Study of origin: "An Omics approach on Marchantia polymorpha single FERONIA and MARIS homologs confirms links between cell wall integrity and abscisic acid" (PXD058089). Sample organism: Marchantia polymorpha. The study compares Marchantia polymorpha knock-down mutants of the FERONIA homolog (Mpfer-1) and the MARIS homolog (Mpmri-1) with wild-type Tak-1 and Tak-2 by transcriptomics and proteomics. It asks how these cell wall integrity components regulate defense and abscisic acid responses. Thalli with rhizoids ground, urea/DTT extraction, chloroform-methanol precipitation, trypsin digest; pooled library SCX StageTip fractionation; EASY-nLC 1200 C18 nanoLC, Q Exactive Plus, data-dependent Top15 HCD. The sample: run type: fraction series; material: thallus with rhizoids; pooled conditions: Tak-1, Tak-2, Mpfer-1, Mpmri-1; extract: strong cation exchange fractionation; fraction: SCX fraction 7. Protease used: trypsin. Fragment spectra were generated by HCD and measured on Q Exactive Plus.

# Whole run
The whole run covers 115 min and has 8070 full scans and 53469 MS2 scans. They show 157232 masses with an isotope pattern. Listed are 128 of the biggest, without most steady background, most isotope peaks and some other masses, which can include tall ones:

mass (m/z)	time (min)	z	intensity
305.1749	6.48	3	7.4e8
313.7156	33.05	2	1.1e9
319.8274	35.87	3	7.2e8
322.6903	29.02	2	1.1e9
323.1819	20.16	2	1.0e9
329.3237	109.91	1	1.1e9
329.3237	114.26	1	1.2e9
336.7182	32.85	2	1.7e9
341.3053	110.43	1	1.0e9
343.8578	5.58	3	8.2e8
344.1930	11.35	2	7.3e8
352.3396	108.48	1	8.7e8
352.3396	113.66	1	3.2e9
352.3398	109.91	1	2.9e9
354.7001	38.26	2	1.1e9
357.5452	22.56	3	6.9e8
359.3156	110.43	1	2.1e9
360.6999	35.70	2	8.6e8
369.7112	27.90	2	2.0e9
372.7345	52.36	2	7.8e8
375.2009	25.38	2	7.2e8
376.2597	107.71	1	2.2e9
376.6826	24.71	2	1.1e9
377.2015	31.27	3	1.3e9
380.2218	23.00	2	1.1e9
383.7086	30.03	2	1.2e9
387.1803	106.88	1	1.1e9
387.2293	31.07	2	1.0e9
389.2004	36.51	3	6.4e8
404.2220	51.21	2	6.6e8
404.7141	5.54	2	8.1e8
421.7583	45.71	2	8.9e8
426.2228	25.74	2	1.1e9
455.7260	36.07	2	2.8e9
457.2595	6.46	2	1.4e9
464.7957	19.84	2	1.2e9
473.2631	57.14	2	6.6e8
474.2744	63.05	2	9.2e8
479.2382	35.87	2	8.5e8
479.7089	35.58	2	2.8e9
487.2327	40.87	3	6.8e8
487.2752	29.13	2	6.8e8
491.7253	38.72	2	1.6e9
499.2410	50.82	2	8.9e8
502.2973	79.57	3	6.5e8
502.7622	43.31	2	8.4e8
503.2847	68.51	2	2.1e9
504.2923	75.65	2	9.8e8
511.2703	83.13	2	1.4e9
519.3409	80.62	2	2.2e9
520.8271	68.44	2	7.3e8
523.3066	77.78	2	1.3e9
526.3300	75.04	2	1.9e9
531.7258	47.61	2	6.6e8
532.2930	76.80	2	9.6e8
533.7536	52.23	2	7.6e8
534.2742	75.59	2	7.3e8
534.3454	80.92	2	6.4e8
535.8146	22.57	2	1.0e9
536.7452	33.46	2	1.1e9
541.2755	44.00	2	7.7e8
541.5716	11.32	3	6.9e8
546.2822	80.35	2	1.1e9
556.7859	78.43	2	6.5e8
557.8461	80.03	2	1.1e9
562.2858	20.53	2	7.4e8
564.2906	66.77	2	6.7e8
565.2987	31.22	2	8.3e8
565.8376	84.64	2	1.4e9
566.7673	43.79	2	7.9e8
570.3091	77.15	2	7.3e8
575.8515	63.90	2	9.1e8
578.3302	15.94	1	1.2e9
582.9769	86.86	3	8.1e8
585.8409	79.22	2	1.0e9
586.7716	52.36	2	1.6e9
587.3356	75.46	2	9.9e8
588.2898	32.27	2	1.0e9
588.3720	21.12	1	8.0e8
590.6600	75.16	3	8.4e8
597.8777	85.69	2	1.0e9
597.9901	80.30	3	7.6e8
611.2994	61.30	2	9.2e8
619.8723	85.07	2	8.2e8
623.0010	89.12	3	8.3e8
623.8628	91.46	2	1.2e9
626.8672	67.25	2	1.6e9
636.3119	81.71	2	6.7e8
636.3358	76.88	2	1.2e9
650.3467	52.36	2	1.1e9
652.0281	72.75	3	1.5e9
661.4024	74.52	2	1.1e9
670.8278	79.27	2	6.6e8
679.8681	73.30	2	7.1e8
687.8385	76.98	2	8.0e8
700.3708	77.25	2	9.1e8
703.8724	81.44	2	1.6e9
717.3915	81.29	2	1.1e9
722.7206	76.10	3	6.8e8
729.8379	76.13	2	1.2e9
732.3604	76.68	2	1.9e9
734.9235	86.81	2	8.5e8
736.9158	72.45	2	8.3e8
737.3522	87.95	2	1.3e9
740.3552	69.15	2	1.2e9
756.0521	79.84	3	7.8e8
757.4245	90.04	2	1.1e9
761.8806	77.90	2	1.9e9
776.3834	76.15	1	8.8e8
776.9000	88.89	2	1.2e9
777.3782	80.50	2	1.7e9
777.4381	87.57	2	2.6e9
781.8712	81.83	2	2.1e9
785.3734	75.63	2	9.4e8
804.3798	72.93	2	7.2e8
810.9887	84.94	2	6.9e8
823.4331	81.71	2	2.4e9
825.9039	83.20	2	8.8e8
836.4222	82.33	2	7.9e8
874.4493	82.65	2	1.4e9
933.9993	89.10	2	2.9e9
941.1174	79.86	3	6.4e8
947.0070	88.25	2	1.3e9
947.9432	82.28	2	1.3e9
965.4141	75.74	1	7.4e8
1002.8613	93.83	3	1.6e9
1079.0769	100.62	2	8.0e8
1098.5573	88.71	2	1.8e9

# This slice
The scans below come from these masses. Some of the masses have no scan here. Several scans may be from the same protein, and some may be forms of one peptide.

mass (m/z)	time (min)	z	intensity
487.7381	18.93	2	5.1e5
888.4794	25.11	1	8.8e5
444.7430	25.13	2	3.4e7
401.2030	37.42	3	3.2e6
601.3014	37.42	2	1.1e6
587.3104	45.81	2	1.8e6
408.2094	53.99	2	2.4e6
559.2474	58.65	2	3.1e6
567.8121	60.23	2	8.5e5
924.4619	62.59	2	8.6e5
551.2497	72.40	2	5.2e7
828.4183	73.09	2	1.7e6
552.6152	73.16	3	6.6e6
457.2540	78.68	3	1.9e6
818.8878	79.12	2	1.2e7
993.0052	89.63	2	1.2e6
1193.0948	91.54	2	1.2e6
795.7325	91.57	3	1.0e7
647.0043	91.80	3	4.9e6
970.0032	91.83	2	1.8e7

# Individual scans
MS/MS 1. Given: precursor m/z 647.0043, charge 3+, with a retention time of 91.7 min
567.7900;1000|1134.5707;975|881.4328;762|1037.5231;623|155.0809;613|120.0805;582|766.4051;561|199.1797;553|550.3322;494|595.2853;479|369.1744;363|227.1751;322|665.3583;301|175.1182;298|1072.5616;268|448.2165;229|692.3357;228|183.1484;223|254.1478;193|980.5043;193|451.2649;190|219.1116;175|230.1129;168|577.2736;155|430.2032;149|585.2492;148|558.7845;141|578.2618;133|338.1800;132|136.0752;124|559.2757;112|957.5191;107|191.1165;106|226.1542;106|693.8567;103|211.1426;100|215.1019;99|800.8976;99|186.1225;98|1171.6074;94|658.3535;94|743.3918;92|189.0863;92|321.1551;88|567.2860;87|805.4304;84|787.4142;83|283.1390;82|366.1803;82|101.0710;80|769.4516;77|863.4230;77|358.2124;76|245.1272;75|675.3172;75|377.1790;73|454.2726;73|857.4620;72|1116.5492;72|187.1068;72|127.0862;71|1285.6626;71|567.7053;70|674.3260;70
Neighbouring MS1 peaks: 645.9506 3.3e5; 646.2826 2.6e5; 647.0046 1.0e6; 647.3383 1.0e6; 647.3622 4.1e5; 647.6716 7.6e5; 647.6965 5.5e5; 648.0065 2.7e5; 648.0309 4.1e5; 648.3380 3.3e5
Identified fragments:
- 175.1182: y1
- 338.1800: y2
- 451.2649: y3
- 550.3322: y4
- 665.3583: y5
- 766.4051: y6
- 881.4328: y7
- 980.5043: y8
- 1037.5231: y9
- 1134.5707: y10
- 567.7900: y10++
- 219.1116: b2
- 448.2165: b4
- 595.2853: b5
- 692.3357: b6
- 321.1551: y2-NH3
- 863.4230: y7-H2O
- 558.7845: y10-H2O++
- 559.2757: y10-NH3++
- 430.2032: b4-H2O
- 577.2736: b5-H2O
- 578.2618: b5-NH3
- 674.3260: b6-H2O
- 675.3172: b6-NH3
- 787.4142: b7-H2O
- 191.1165: a2
- 567.2860: a5
- 127.0862: int(PG-CO)
- 155.0809: int(PG)
- 183.1484: int(PI-CO)
- 187.1068: int(VD-CO)
- 211.1426: int(PI)
- 215.1019: int(VD)
- 230.1129: int(TQ)
- 245.1272: int(FP)
- 254.1478: int(PGV)
- 358.2124: int(FPI)
- 369.1744: int(PGVD)
- 377.1790: int(TQF)
- 585.2492: int(PGVDTD)
- 101.0710: imm. Q
- 120.0805: imm. F
- 136.0752: imm. Y
Hits:
* FATQFPIPGVDTDVLYR (99%)
Protein: Serine hydroxymethyltransferase (AXG93_3384s1890, A0A176WFM8)

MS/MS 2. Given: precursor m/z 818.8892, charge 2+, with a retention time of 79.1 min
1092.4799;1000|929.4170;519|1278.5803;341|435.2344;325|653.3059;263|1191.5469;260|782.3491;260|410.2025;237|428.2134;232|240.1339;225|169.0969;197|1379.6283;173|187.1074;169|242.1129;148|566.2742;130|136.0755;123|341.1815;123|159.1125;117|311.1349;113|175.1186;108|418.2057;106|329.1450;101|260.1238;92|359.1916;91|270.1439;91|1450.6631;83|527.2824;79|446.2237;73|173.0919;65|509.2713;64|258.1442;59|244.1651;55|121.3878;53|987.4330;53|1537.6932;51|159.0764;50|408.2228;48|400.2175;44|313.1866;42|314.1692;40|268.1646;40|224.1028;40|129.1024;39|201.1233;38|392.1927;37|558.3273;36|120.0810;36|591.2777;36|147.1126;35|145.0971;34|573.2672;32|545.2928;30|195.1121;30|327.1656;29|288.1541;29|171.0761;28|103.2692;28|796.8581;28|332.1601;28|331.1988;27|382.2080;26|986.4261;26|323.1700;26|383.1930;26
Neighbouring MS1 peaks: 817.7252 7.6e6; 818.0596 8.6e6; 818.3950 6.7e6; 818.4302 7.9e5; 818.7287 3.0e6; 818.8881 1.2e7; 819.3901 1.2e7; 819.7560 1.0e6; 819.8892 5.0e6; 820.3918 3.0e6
Identified fragments:
- 175.1186: y1
- 435.2344: y3
- 566.2742: y4
- 653.3059: y5
- 782.3491: y6
- 929.4170: y7
- 1092.4799: y8
- 1191.5469: y9
- 1278.5803: y10
- 1379.6283: y11
- 1450.6631: y12
- 1537.6932: y13
- 187.1074: b2
- 258.1442: b3
- 359.1916: b4
- 446.2237: b5
- 545.2928: b6
- 418.2057: y3-NH3
- 169.0969: b2-H2O
- 240.1339: b3-H2O
- 341.1815: b4-H2O
- 428.2134: b5-H2O
- 527.2824: b6-H2O
- 159.1125: a2
- 331.1988: a4
- 145.0971: int(AT-CO)
- 159.0764: int(SA)
- 173.0919: int(AT)
- 242.1129: int(SAT-H2O)
- 260.1238: int(SAT)
- 270.1439: int(TSV-H2O)
- 288.1541: int(TSV)
- 120.0810: imm. F
- 136.0755: imm. Y
Hits:
* VSATSVYFESMPYR (99%)
Protein: Serine hydroxymethyltransferase (AXG93_3384s1890, A0A176WFM8)

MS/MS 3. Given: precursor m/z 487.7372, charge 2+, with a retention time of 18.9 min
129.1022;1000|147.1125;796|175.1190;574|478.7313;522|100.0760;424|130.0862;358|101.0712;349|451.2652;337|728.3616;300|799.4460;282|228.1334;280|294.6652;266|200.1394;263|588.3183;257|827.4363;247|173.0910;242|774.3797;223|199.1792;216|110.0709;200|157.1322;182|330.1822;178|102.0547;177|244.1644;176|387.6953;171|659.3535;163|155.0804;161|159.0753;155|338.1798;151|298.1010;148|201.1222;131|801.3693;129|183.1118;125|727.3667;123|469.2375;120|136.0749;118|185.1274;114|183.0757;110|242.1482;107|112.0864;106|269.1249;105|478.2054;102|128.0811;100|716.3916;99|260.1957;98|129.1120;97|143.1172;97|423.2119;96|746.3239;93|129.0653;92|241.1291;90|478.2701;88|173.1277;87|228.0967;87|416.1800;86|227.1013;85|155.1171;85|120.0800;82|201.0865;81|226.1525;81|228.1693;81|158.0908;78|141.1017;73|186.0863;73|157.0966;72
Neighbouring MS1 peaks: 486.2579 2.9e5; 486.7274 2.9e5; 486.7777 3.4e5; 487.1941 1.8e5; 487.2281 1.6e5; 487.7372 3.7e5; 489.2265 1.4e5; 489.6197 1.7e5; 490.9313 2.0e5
Identified fragments:
- 175.1190: y1
- 338.1798: y2
- 451.2652: y3
- 588.3183: y4
- 294.6652: y4++
- 659.3535: y5
- 330.1822: y5++
- 774.3797: y6
- 387.6953: y6++
- 423.2119: y7++
- 201.0865: b2
- 158.0908: y1-NH3
- 183.0757: b2-H2O
- 298.1010: b3-H2O
- 102.0547: a1
- 173.0910: a2
- 478.7313: prec-H2O++
- 110.0709: imm. H
- 112.0864: imm. R-NH3
- 129.1120: imm. R
- 136.0749: imm. Y
Hits:
* EADAHLYR (99%)
Protein: Flotillin-like (AXG93_2189s1440, A0A176WQW6)

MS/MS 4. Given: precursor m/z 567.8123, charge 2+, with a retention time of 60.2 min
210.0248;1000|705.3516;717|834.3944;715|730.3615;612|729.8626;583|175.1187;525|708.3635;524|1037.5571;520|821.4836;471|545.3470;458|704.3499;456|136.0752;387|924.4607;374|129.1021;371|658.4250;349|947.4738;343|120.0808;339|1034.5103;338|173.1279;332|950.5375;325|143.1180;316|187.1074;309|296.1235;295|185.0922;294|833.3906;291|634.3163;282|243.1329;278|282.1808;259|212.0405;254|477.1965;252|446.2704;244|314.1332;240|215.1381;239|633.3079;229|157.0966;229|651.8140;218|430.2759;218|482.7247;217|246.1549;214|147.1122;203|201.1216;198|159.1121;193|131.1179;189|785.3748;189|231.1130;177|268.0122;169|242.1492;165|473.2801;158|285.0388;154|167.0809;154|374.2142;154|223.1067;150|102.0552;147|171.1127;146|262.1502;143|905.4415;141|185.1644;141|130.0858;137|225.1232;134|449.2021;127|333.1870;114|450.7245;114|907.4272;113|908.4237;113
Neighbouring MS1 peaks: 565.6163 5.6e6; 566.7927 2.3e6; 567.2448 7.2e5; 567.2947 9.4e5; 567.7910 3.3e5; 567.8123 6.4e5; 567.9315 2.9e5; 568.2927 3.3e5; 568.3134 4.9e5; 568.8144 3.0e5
Identified fragments:
- 175.1187: y1
- 333.1870: y3
- 446.2704: y4
- 545.3470: y5
- 658.4250: y6
- 821.4836: y7
- 950.5375: y8
- 1037.5571: y9
- 185.0922: b2
- 314.1332: b3
- 477.1965: b4
- 167.0809: b2-H2O
- 296.1235: b3-H2O
- 157.0966: a2
- 449.2021: a4
- 102.0552: imm. E
- 136.0752: imm. Y
Hits:
* PSEYIVITGR (99%)
Protein: Flotillin-like (AXG93_2189s1440, A0A176WQW6)

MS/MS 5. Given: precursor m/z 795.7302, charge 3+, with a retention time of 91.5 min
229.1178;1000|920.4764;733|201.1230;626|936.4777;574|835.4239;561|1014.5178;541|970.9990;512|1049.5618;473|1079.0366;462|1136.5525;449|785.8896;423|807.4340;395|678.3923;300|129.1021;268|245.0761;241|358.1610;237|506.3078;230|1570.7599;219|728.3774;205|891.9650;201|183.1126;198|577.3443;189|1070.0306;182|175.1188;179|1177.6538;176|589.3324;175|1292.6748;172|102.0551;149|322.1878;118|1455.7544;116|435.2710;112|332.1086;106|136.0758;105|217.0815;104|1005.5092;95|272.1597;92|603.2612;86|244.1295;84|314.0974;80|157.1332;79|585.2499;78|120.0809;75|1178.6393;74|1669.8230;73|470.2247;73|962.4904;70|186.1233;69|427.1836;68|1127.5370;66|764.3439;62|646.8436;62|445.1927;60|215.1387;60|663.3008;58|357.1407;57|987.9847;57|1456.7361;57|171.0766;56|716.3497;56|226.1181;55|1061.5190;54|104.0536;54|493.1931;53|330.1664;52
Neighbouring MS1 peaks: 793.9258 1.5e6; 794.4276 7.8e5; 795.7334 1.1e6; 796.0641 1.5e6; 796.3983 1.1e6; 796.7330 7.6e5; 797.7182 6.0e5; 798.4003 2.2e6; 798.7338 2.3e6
Identified fragments:
- 175.1188: y1
- 322.1878: y2
- 435.2710: y3
- 506.3078: y4
- 577.3443: y5
- 678.3923: y6
- 807.4340: y7
- 936.4777: y8
- 1049.5618: y9
- 1177.6538: y10
- 589.3324: y10++
- 1292.6748: y11
- 646.8436: y11++
- 1455.7544: y12
- 728.3774: y12++
- 1570.7599: y13
- 785.8896: y13++
- 835.4239: y14++
- 891.9650: y15++
- 920.4764: y16++
- 970.9990: y17++
- 1014.5178: y18++
- 1079.0366: y19++
- 1136.5525: y20++
- 229.1178: b2
- 358.1610: b3
- 445.1927: b4
- 603.2612: b6
- 716.3497: b7
- 962.4904: y17-NH3++
- 1005.5092: y18-H2O++
- 1070.0306: y19-H2O++
- 1127.5370: y20-H2O++
- 427.1836: b4-H2O
- 585.2499: b6-H2O
- 201.1230: a2
- 330.1664: a3
- 217.0815: int(ES)
- 244.1295: int(DK)
- 245.0761: int(DE)
- 272.1597: int(TGL)
- 314.0974: int(DES-H2O)
- 332.1086: int(DES)
- 493.1931: int(VDYD)
- 102.0551: imm. E
- 120.0809: imm. F
- 136.0758: imm. Y
Hits:
* LDESTGLVDYDKLEETAALFR (99%)
Protein: Serine hydroxymethyltransferase (AXG93_3384s1890, A0A176WFM8)

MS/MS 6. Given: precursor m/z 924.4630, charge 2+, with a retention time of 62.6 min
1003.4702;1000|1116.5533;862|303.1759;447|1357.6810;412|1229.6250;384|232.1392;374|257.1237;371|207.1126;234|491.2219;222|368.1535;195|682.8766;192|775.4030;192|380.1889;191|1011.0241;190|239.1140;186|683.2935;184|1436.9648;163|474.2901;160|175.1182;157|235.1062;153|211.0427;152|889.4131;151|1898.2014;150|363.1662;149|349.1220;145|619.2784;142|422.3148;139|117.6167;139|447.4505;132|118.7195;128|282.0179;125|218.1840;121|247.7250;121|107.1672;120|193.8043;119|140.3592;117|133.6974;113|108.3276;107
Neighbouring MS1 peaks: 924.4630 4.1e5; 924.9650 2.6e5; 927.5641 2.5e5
Identified fragments:
- 175.1182: y1
- 232.1392: y2
- 303.1759: y3
- 1003.4702: y9
- 1116.5533: y10
- 1229.6250: y11
- 1357.6810: y12
- 235.1062: b2
- 363.1662: b3
- 491.2219: b4
- 619.2784: b5
- 207.1126: a2
- 257.1237: int(QQ)
Hits:
* AYQQQIINNC[Carbamidomethyl]QALAGR (99%)
Protein: Serine hydroxymethyltransferase (AXG93_3384s1890, A0A176WFM8)

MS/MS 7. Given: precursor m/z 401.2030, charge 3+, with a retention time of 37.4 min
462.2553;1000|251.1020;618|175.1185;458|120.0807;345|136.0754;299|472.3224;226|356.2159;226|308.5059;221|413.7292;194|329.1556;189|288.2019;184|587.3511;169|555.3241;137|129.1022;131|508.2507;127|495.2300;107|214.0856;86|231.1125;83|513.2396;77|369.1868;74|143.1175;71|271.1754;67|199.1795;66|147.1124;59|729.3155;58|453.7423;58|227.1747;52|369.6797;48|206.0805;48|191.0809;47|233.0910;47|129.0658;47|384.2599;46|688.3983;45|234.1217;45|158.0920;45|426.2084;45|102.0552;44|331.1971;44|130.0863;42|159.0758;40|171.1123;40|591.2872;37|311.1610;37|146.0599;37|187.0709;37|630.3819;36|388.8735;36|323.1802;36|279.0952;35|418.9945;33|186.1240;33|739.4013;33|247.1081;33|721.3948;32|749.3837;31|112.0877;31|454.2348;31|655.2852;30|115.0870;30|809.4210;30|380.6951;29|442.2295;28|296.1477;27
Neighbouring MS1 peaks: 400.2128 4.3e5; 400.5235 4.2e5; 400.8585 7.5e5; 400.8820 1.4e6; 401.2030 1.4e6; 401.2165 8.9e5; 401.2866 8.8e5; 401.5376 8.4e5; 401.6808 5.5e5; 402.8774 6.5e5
Identified fragments:
- 175.1185: y1
- 555.3241: y5
- 356.2159: y6++
- 413.7292: y7++
- 462.2553: y8++
- 308.5059: y8+++
- 279.0952: b2
- 158.0920: y1-NH3
- 809.4210: y7-NH3
- 453.7423: y8-NH3++
- 251.1020: a2
- 369.1868: int(PDR)
- 112.0877: imm. R-NH3
- 136.0754: imm. Y
Hits:
* DYPDRPPSVR (99%)
Protein: UBC core domain-containing protein (MARPO_0077s0013, A0A2R6WLF9)
Further peaks fit a co-eluting peptide: GRDPSTDALLR [z=3] - y2 288.2019, b3 329.1556, b4 426.2084, y4 472.3224, b5 513.2396, y5 587.3511, y6 688.3983, b7 729.3155

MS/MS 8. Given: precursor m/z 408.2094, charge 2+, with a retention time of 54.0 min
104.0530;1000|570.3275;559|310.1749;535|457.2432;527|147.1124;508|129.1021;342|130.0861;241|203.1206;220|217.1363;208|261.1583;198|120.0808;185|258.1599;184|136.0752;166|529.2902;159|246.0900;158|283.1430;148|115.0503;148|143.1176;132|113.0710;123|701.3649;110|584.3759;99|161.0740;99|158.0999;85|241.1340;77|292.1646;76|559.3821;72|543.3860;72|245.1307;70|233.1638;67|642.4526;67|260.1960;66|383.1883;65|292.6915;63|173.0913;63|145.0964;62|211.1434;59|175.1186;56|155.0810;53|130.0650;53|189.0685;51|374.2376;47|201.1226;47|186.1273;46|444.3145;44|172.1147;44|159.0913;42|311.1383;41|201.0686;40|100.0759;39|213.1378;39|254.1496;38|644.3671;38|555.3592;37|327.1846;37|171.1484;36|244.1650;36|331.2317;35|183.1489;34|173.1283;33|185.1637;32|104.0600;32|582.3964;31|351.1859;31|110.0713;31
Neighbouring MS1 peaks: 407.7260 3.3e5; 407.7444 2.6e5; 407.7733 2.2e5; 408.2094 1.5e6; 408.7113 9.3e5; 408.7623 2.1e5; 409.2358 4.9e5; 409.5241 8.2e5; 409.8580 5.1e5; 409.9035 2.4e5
Identified fragments:
- 147.1124: y1
- 310.1749: y2
- 457.2432: y3
- 570.3275: y4
- 701.3649: y5
- 351.1859: y5++
- 115.0503: b2
- 246.0900: b3
- 129.1021: y1-H2O
- 130.0861: y1-NH3
- 292.1646: y2-H2O
- 161.0740: int(GM-CO)
- 189.0685: int(GM)
- 217.1363: int(MI-CO)
- 233.1638: int(IF-CO)
- 245.1307: int(MI)
- 261.1583: int(IF)
- 283.1430: int(FY-CO)
- 311.1383: int(FY)
- 104.0530: imm. M
- 120.0808: imm. F
- 136.0752: imm. Y
Hits:
* GGMIFYK (99%)
Protein: Serine hydroxymethyltransferase (AXG93_3384s1890, A0A176WFM8)

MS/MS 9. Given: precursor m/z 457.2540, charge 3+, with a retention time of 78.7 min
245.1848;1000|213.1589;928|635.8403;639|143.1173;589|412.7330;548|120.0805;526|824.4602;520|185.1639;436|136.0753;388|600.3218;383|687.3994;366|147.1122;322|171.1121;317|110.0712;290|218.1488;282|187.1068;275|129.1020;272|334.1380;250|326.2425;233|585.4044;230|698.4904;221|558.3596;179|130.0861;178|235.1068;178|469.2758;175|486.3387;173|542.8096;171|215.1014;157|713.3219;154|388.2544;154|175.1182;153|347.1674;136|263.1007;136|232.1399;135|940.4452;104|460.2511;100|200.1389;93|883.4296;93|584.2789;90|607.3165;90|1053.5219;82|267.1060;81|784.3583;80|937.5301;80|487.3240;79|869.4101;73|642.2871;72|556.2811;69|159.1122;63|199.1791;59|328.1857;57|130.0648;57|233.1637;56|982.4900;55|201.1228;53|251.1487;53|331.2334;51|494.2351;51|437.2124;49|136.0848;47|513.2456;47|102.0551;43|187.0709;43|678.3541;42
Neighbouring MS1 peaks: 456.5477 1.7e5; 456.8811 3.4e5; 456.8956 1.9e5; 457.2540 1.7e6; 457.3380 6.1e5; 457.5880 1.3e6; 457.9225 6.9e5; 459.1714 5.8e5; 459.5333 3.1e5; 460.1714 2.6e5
Identified fragments:
- 147.1122: y1
- 218.1488: y2
- 331.2334: y3
- 388.2544: y4
- 487.3240: y5
- 558.3596: y6
- 687.3994: y7
- 824.4602: y8
- 412.7330: y8++
- 469.2758: y9++
- 542.8096: y10++
- 600.3218: y11++
- 635.8403: y12++
- 171.1121: b2
- 883.4296: b8
- 982.4900: b9
- 129.1020: y1-H2O
- 130.0861: y1-NH3
- 200.1389: y2-H2O
- 201.1228: y2-NH3
- 143.1173: a2
- 187.0709: int(AD)
- 235.1068: int(DF-CO)
- 251.1487: int(IH)
- 263.1007: int(DF)
- 267.1060: int(HE)
- 334.1380: int(ADF)
- 437.2124: int(HEAV)
- 513.2456: int(DFIH)
- 102.0551: imm. E
- 110.0712: imm. H
- 120.0805: imm. F
Hits:
* VADFIHEAVGLAK (99%)
Protein: Serine hydroxymethyltransferase (AXG93_3384s1890, A0A176WFM8)

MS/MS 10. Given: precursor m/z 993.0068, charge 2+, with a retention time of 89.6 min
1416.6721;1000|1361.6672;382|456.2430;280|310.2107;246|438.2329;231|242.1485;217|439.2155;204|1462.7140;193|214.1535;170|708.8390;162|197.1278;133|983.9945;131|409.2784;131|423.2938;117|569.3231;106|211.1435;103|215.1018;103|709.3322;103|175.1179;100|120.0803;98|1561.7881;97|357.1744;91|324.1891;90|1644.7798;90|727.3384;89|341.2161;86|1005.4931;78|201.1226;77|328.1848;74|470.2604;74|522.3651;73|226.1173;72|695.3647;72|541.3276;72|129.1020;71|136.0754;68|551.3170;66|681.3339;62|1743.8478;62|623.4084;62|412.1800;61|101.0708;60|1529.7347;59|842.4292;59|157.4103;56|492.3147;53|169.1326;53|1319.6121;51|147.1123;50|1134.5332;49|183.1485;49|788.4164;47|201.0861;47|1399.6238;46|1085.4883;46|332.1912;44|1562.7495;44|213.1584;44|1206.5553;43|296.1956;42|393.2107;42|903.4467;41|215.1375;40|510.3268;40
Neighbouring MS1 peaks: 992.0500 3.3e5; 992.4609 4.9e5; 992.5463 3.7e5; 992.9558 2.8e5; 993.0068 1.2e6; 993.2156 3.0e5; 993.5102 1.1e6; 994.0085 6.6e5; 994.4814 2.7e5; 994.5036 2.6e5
Identified fragments:
- 147.1123: y1
- 332.1912: y3
- 695.3647: y6
- 842.4292: y7
- 1005.4931: y8
- 1134.5332: y9
- 1319.6121: y11
- 1416.6721: y12
- 708.8390: y12++
- 1529.7347: y13
- 1644.7798: y14
- 1743.8478: y15
- 242.1485: b2
- 341.2161: b3
- 456.2430: b4
- 569.3231: b5
- 129.1020: y1-H2O
- 324.1891: b3-NH3
- 438.2329: b4-H2O
- 439.2155: b4-NH3
- 551.3170: b5-H2O
- 101.0708: a1
- 214.1535: a2
- 541.3276: a5
- 983.9945: prec-H2O++
- 183.1485: int(IP-CO)
- 211.1435: int(IP)
- 213.1584: int(LV)
- 215.1018: int(VD)
- 328.1848: int(LVD)
- 412.1800: int(PGQE)
- 120.0803: imm. F
- 136.0754: imm. Y
Hits:
* QLVDIPGQEYFSYLGQK (99%)
Protein: Flotillin-like (AXG93_2189s1440, A0A176WQW6)

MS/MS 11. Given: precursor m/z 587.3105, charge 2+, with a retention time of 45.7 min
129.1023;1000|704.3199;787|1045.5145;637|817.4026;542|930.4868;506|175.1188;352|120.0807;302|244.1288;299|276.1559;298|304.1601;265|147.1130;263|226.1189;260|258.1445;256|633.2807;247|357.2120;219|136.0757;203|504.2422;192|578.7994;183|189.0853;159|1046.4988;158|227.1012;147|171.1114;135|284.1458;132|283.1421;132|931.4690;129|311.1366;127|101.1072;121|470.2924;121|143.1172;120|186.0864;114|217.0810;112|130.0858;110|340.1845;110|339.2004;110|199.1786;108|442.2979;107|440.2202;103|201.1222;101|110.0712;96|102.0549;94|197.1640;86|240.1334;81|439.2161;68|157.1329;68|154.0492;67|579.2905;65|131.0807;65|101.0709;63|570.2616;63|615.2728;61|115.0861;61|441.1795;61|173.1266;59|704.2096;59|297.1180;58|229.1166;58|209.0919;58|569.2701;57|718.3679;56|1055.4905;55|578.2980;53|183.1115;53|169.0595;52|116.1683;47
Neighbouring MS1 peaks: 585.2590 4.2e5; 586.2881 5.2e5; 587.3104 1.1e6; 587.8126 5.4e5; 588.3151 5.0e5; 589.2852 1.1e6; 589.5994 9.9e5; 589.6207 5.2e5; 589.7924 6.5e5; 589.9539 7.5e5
Identified fragments:
- 175.1188: y1
- 304.1601: y2
- 817.4026: y6
- 930.4868: y7
- 1045.5145: y8
- 244.1288: b2
- 357.2120: b3
- 226.1189: b2-H2O
- 227.1012: b2-NH3
- 339.2004: b3-H2O
- 340.1845: b3-NH3
- 101.1072: a1
- 578.2980: prec-H2O++
- 578.7994: prec-NH3++
- 102.0549: imm. E
Hits:
* KDIEDLRER (35%)
Protein: Serine hydroxymethyltransferase (AXG93_3384s1890, A0A176WFM8), if the peptide is right

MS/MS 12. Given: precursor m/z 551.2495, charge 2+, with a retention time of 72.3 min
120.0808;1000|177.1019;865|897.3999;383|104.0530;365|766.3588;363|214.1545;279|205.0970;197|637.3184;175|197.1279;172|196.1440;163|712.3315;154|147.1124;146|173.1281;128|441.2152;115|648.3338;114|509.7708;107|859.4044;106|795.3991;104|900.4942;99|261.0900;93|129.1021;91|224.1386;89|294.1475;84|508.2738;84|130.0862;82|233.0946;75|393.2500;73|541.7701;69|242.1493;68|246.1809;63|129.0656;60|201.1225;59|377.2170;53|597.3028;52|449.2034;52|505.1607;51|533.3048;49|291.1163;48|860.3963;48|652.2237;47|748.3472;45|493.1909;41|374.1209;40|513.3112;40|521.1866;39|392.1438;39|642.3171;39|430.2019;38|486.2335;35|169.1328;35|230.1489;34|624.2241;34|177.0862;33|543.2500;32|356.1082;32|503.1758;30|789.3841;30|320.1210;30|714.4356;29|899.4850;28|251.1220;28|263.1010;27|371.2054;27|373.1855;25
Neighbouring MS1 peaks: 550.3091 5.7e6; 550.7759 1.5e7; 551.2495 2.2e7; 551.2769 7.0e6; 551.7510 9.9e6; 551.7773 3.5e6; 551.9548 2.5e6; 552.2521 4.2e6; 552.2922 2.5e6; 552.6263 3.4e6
Identified fragments:
- 147.1124: y1
- 246.1809: y2
- 393.2500: y3
- 508.2738: y4
- 637.3184: y5
- 766.3588: y6
- 897.3999: y7
- 449.2034: y7++
- 205.0970: b2
- 129.1021: y1-H2O
- 130.0862: y1-NH3
- 748.3472: y6-H2O
- 177.1019: a2
- 233.0946: int(ME-CO)
- 261.0900: int(ME)
- 263.1010: int(DF)
- 356.1082: int(EED-H2O)
- 374.1209: int(EED)
- 392.1438: int(EDF)
- 505.1607: int(MEED)
- 521.1866: int(EEDF)
- 104.0530: imm. M
- 120.0808: imm. F
Hits:
* GFMEEDFVK (99%)
Protein: Serine hydroxymethyltransferase (AXG93_3384s1890, A0A176WFM8)

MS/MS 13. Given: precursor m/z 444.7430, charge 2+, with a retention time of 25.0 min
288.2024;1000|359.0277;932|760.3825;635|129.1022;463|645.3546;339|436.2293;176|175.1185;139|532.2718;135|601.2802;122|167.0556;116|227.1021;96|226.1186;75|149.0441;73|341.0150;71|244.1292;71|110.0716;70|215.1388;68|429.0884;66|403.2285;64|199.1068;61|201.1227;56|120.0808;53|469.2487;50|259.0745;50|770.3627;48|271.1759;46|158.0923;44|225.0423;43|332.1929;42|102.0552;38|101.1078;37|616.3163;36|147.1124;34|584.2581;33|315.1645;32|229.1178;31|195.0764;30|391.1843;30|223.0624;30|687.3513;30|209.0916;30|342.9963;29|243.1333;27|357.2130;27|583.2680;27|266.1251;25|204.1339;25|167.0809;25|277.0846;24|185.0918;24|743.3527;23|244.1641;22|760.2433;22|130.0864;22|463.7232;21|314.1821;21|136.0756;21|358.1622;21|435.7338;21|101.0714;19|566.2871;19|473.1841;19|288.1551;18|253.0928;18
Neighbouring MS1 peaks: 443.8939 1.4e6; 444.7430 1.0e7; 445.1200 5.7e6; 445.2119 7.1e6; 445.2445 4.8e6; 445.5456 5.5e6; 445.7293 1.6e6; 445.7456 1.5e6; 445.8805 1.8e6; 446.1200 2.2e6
Identified fragments:
- 175.1185: y1
- 288.2024: y2
- 403.2285: y3
- 532.2718: y4
- 645.3546: y5
- 760.3825: y6
- 244.1292: b2
- 357.2130: b3
- 601.2802: b5
- 158.0923: y1-NH3
- 271.1759: y2-NH3
- 743.3527: y6-NH3
- 226.1186: b2-H2O
- 227.1021: b2-NH3
- 583.2680: b5-H2O
- 584.2581: b5-NH3
- 101.1078: a1
- 435.7338: prec-H2O++
- 436.2293: prec-NH3++
- 201.1227: int(DI-CO)
- 229.1178: int(DI)
- 358.1622: int(DIE)
- 473.1841: int(DIED)
- 102.0552: imm. E
Hits:
* KDIEDLR (99%)
Protein: Serine hydroxymethyltransferase (AXG93_3384s1890, A0A176WFM8)
Further peaks fit a co-eluting peptide: LEM[Oxidation]EQAFHQGK [z=3] - y1 147.1124, y2 204.1339, b2 243.1333, y3 332.1929, y4 469.2487, y5 616.3163, y6 687.3513

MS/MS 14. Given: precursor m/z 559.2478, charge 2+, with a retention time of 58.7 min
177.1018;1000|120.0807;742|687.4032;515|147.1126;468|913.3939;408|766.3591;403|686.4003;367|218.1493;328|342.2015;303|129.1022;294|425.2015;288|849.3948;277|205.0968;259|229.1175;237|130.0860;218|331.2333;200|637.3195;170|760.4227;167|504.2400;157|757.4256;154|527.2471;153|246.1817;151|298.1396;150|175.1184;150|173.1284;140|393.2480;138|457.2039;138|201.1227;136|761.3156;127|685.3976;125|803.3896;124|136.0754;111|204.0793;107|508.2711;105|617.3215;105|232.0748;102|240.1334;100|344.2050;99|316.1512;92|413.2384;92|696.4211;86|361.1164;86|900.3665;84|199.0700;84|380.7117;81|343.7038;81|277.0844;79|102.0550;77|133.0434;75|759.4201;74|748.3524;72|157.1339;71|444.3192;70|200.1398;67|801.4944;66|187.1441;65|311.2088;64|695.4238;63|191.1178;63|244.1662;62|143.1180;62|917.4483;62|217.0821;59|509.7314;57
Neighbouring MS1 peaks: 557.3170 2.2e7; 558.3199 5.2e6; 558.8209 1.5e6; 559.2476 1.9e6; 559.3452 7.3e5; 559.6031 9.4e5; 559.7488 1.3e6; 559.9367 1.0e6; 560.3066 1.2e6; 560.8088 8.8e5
Compared with scan 12, this peptide measures about 16.00 Da heavier. Recurring here: that scan's b2, y1, y2, y3, y4, y5 and y6. Moved by the same mass, divided by the ion's charge: that scan's y7 to 913.3939, y7++ to 457.2039.
Identified fragments:
- 147.1126: y1
- 246.1817: y2
- 393.2480: y3
- 508.2711: y4
- 637.3195: y5
- 766.3591: y6
- 913.3939: y7
- 457.2039: y7++
- 205.0968: b2
- 129.1022: y1-H2O
- 130.0860: y1-NH3
- 748.3524: y6-H2O
- 849.3948: y7-CH4SO
- 425.2015: y7-CH4SO++
- 177.1018: a2
- 527.2471: prec-CH4SO++
- 102.0550: imm. E
- 120.0807: imm. F
Hits:
* GFM[Oxidation]EEDFVK (99%)
Protein: Serine hydroxymethyltransferase (AXG93_3384s1890, A0A176WFM8)

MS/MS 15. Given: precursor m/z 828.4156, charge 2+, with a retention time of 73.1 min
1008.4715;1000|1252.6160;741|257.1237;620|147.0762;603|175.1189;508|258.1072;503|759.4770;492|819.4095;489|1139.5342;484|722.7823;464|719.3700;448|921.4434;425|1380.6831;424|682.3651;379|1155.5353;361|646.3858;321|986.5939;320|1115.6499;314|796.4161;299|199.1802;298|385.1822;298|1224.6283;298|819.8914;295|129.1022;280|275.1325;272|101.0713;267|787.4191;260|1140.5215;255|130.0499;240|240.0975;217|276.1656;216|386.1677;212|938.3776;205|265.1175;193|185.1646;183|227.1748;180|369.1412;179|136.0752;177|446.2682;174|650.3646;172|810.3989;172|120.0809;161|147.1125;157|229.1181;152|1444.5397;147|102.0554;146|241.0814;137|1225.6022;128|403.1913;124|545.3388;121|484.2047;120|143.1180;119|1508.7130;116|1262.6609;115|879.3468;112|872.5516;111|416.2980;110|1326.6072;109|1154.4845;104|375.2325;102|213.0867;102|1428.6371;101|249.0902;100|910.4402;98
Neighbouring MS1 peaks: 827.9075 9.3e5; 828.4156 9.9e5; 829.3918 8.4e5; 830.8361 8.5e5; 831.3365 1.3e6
Identified fragments:
- 175.1189: y1
- 416.2980: y3
- 545.3388: y4
- 646.3858: y5
- 759.4770: y6
- 872.5516: y7
- 986.5939: y8
- 1115.6499: y9
- 1262.6609: y10
- 682.3651: y11++
- 650.3646: y11-CH4SO++
- 879.3468: b7-H2O
- 102.0554: a1
- 265.1175: a2
- 796.4161: prec-CH4SO++
- 819.4095: prec-H2O++
- 819.8914: prec-NH3++
- 136.0752: imm. Y
Hits:
* EYTM[Oxidation]ENILTELKR (99%)
Protein: UBC core domain-containing protein (MARPO_0077s0013, A0A2R6WLF9)

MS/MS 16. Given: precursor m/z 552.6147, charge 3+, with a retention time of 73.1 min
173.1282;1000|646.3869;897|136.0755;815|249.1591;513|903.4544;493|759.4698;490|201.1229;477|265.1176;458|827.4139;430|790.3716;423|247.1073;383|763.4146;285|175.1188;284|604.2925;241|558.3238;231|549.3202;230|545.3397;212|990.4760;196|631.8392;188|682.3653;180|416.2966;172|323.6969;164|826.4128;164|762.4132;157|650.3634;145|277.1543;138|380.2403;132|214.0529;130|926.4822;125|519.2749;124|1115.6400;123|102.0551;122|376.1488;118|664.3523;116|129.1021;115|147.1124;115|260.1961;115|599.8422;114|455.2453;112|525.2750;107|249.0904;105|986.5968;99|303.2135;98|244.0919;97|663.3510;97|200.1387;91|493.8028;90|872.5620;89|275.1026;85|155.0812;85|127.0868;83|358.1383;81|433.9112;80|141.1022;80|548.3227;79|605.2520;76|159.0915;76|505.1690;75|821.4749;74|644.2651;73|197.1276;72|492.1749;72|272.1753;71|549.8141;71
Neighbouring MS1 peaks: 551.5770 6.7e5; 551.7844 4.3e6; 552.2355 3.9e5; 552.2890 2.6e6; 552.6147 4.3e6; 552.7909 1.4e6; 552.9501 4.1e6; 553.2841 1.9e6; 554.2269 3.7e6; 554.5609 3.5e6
The same neutral mass as scan 15, at another charge and at about the same time. Shared peaks include scan 15's y3, y4, y5, y6, y7, y8, y9 and y11++.
Identified fragments:
- 175.1188: y1
- 303.2135: y2
- 416.2966: y3
- 545.3397: y4
- 646.3869: y5
- 323.6969: y5++
- 759.4698: y6
- 380.2403: y6++
- 872.5620: y7
- 986.5968: y8
- 493.8028: y8++
- 1115.6400: y9
- 558.3238: y9++
- 631.8392: y10++
- 682.3653: y11++
- 455.2453: y11+++
- 200.1387: y3-NH3++
- 549.3202: y9-H2O++
- 549.8141: y9-NH3++
- 599.8422: y10-CH4SO++
- 650.3634: y11-CH4SO++
- 275.1026: b2-H2O
- 376.1488: b3-H2O
- 102.0551: a1
- 265.1176: a2
- 244.0919: int(EN)
- 249.0904: int(TM[Oxidation])
- 492.1749: int(TM[Oxidation]EN)
- 136.0755: imm. Y
Hits:
* EYTM[Oxidation]ENILTELKR (99%)
Protein: UBC core domain-containing protein (MARPO_0077s0013, A0A2R6WLF9)

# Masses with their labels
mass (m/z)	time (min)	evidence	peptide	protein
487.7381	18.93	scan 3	EADAHLYR	Flotillin-like (A0A176WQW6)
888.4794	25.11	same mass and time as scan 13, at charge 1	KDIEDLR	Serine hydroxymethyltransferase (A0A176WFM8)
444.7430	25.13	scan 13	KDIEDLR	Serine hydroxymethyltransferase (A0A176WFM8)
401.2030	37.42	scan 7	DYPDRPPSVR	UBC core domain-containing protein (A0A2R6WLF9)
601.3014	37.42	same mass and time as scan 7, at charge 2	DYPDRPPSVR	UBC core domain-containing protein (A0A2R6WLF9)
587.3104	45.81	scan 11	KDIEDLRER (only a guess)	Serine hydroxymethyltransferase (A0A176WFM8), if the peptide is right
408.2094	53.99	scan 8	GGMIFYK	Serine hydroxymethyltransferase (A0A176WFM8)
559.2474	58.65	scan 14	GFM[Oxidation]EEDFVK	Serine hydroxymethyltransferase (A0A176WFM8)
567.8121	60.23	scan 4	PSEYIVITGR	Flotillin-like (A0A176WQW6)
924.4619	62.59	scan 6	AYQQQIINNC[Carbamidomethyl]QALAGR	Serine hydroxymethyltransferase (A0A176WFM8)
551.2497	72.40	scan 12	GFMEEDFVK	Serine hydroxymethyltransferase (A0A176WFM8)
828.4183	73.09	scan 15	EYTM[Oxidation]ENILTELKR	UBC core domain-containing protein (A0A2R6WLF9)
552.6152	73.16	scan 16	EYTM[Oxidation]ENILTELKR	UBC core domain-containing protein (A0A2R6WLF9)
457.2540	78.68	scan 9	VADFIHEAVGLAK	Serine hydroxymethyltransferase (A0A176WFM8)
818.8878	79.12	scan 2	VSATSVYFESMPYR	Serine hydroxymethyltransferase (A0A176WFM8)
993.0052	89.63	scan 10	QLVDIPGQEYFSYLGQK	Flotillin-like (A0A176WQW6)
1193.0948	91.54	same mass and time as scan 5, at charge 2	LDESTGLVDYDKLEETAALFR	Serine hydroxymethyltransferase (A0A176WFM8)
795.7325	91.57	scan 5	LDESTGLVDYDKLEETAALFR	Serine hydroxymethyltransferase (A0A176WFM8)
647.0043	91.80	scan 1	FATQFPIPGVDTDVLYR	Serine hydroxymethyltransferase (A0A176WFM8)
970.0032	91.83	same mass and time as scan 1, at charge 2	FATQFPIPGVDTDVLYR	Serine hydroxymethyltransferase (A0A176WFM8)

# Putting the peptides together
- Scans 1, 2, 5, 6, 8, 9, 12, 13 and 14: 8 peptides of Serine hydroxymethyltransferase (AXG93_3384s1890, A0A176WFM8). These scans cover residues 214-248, 318-324, 371-386, 457-478, 505-511 and 517-533 of its 533 residues. Scan 11 may belong here too.
- Scans 3, 4 and 10: 3 peptides of Flotillin-like (AXG93_2189s1440, A0A176WQW6). These scans cover residues 8-17, 151-167 and 341-348 of its 479 residues.
- Scans 7, 15 and 16: 2 peptides of UBC core domain-containing protein (MARPO_0077s0013, A0A2R6WLF9). These scans cover residues 73-82 and 113-125 of its 144 residues.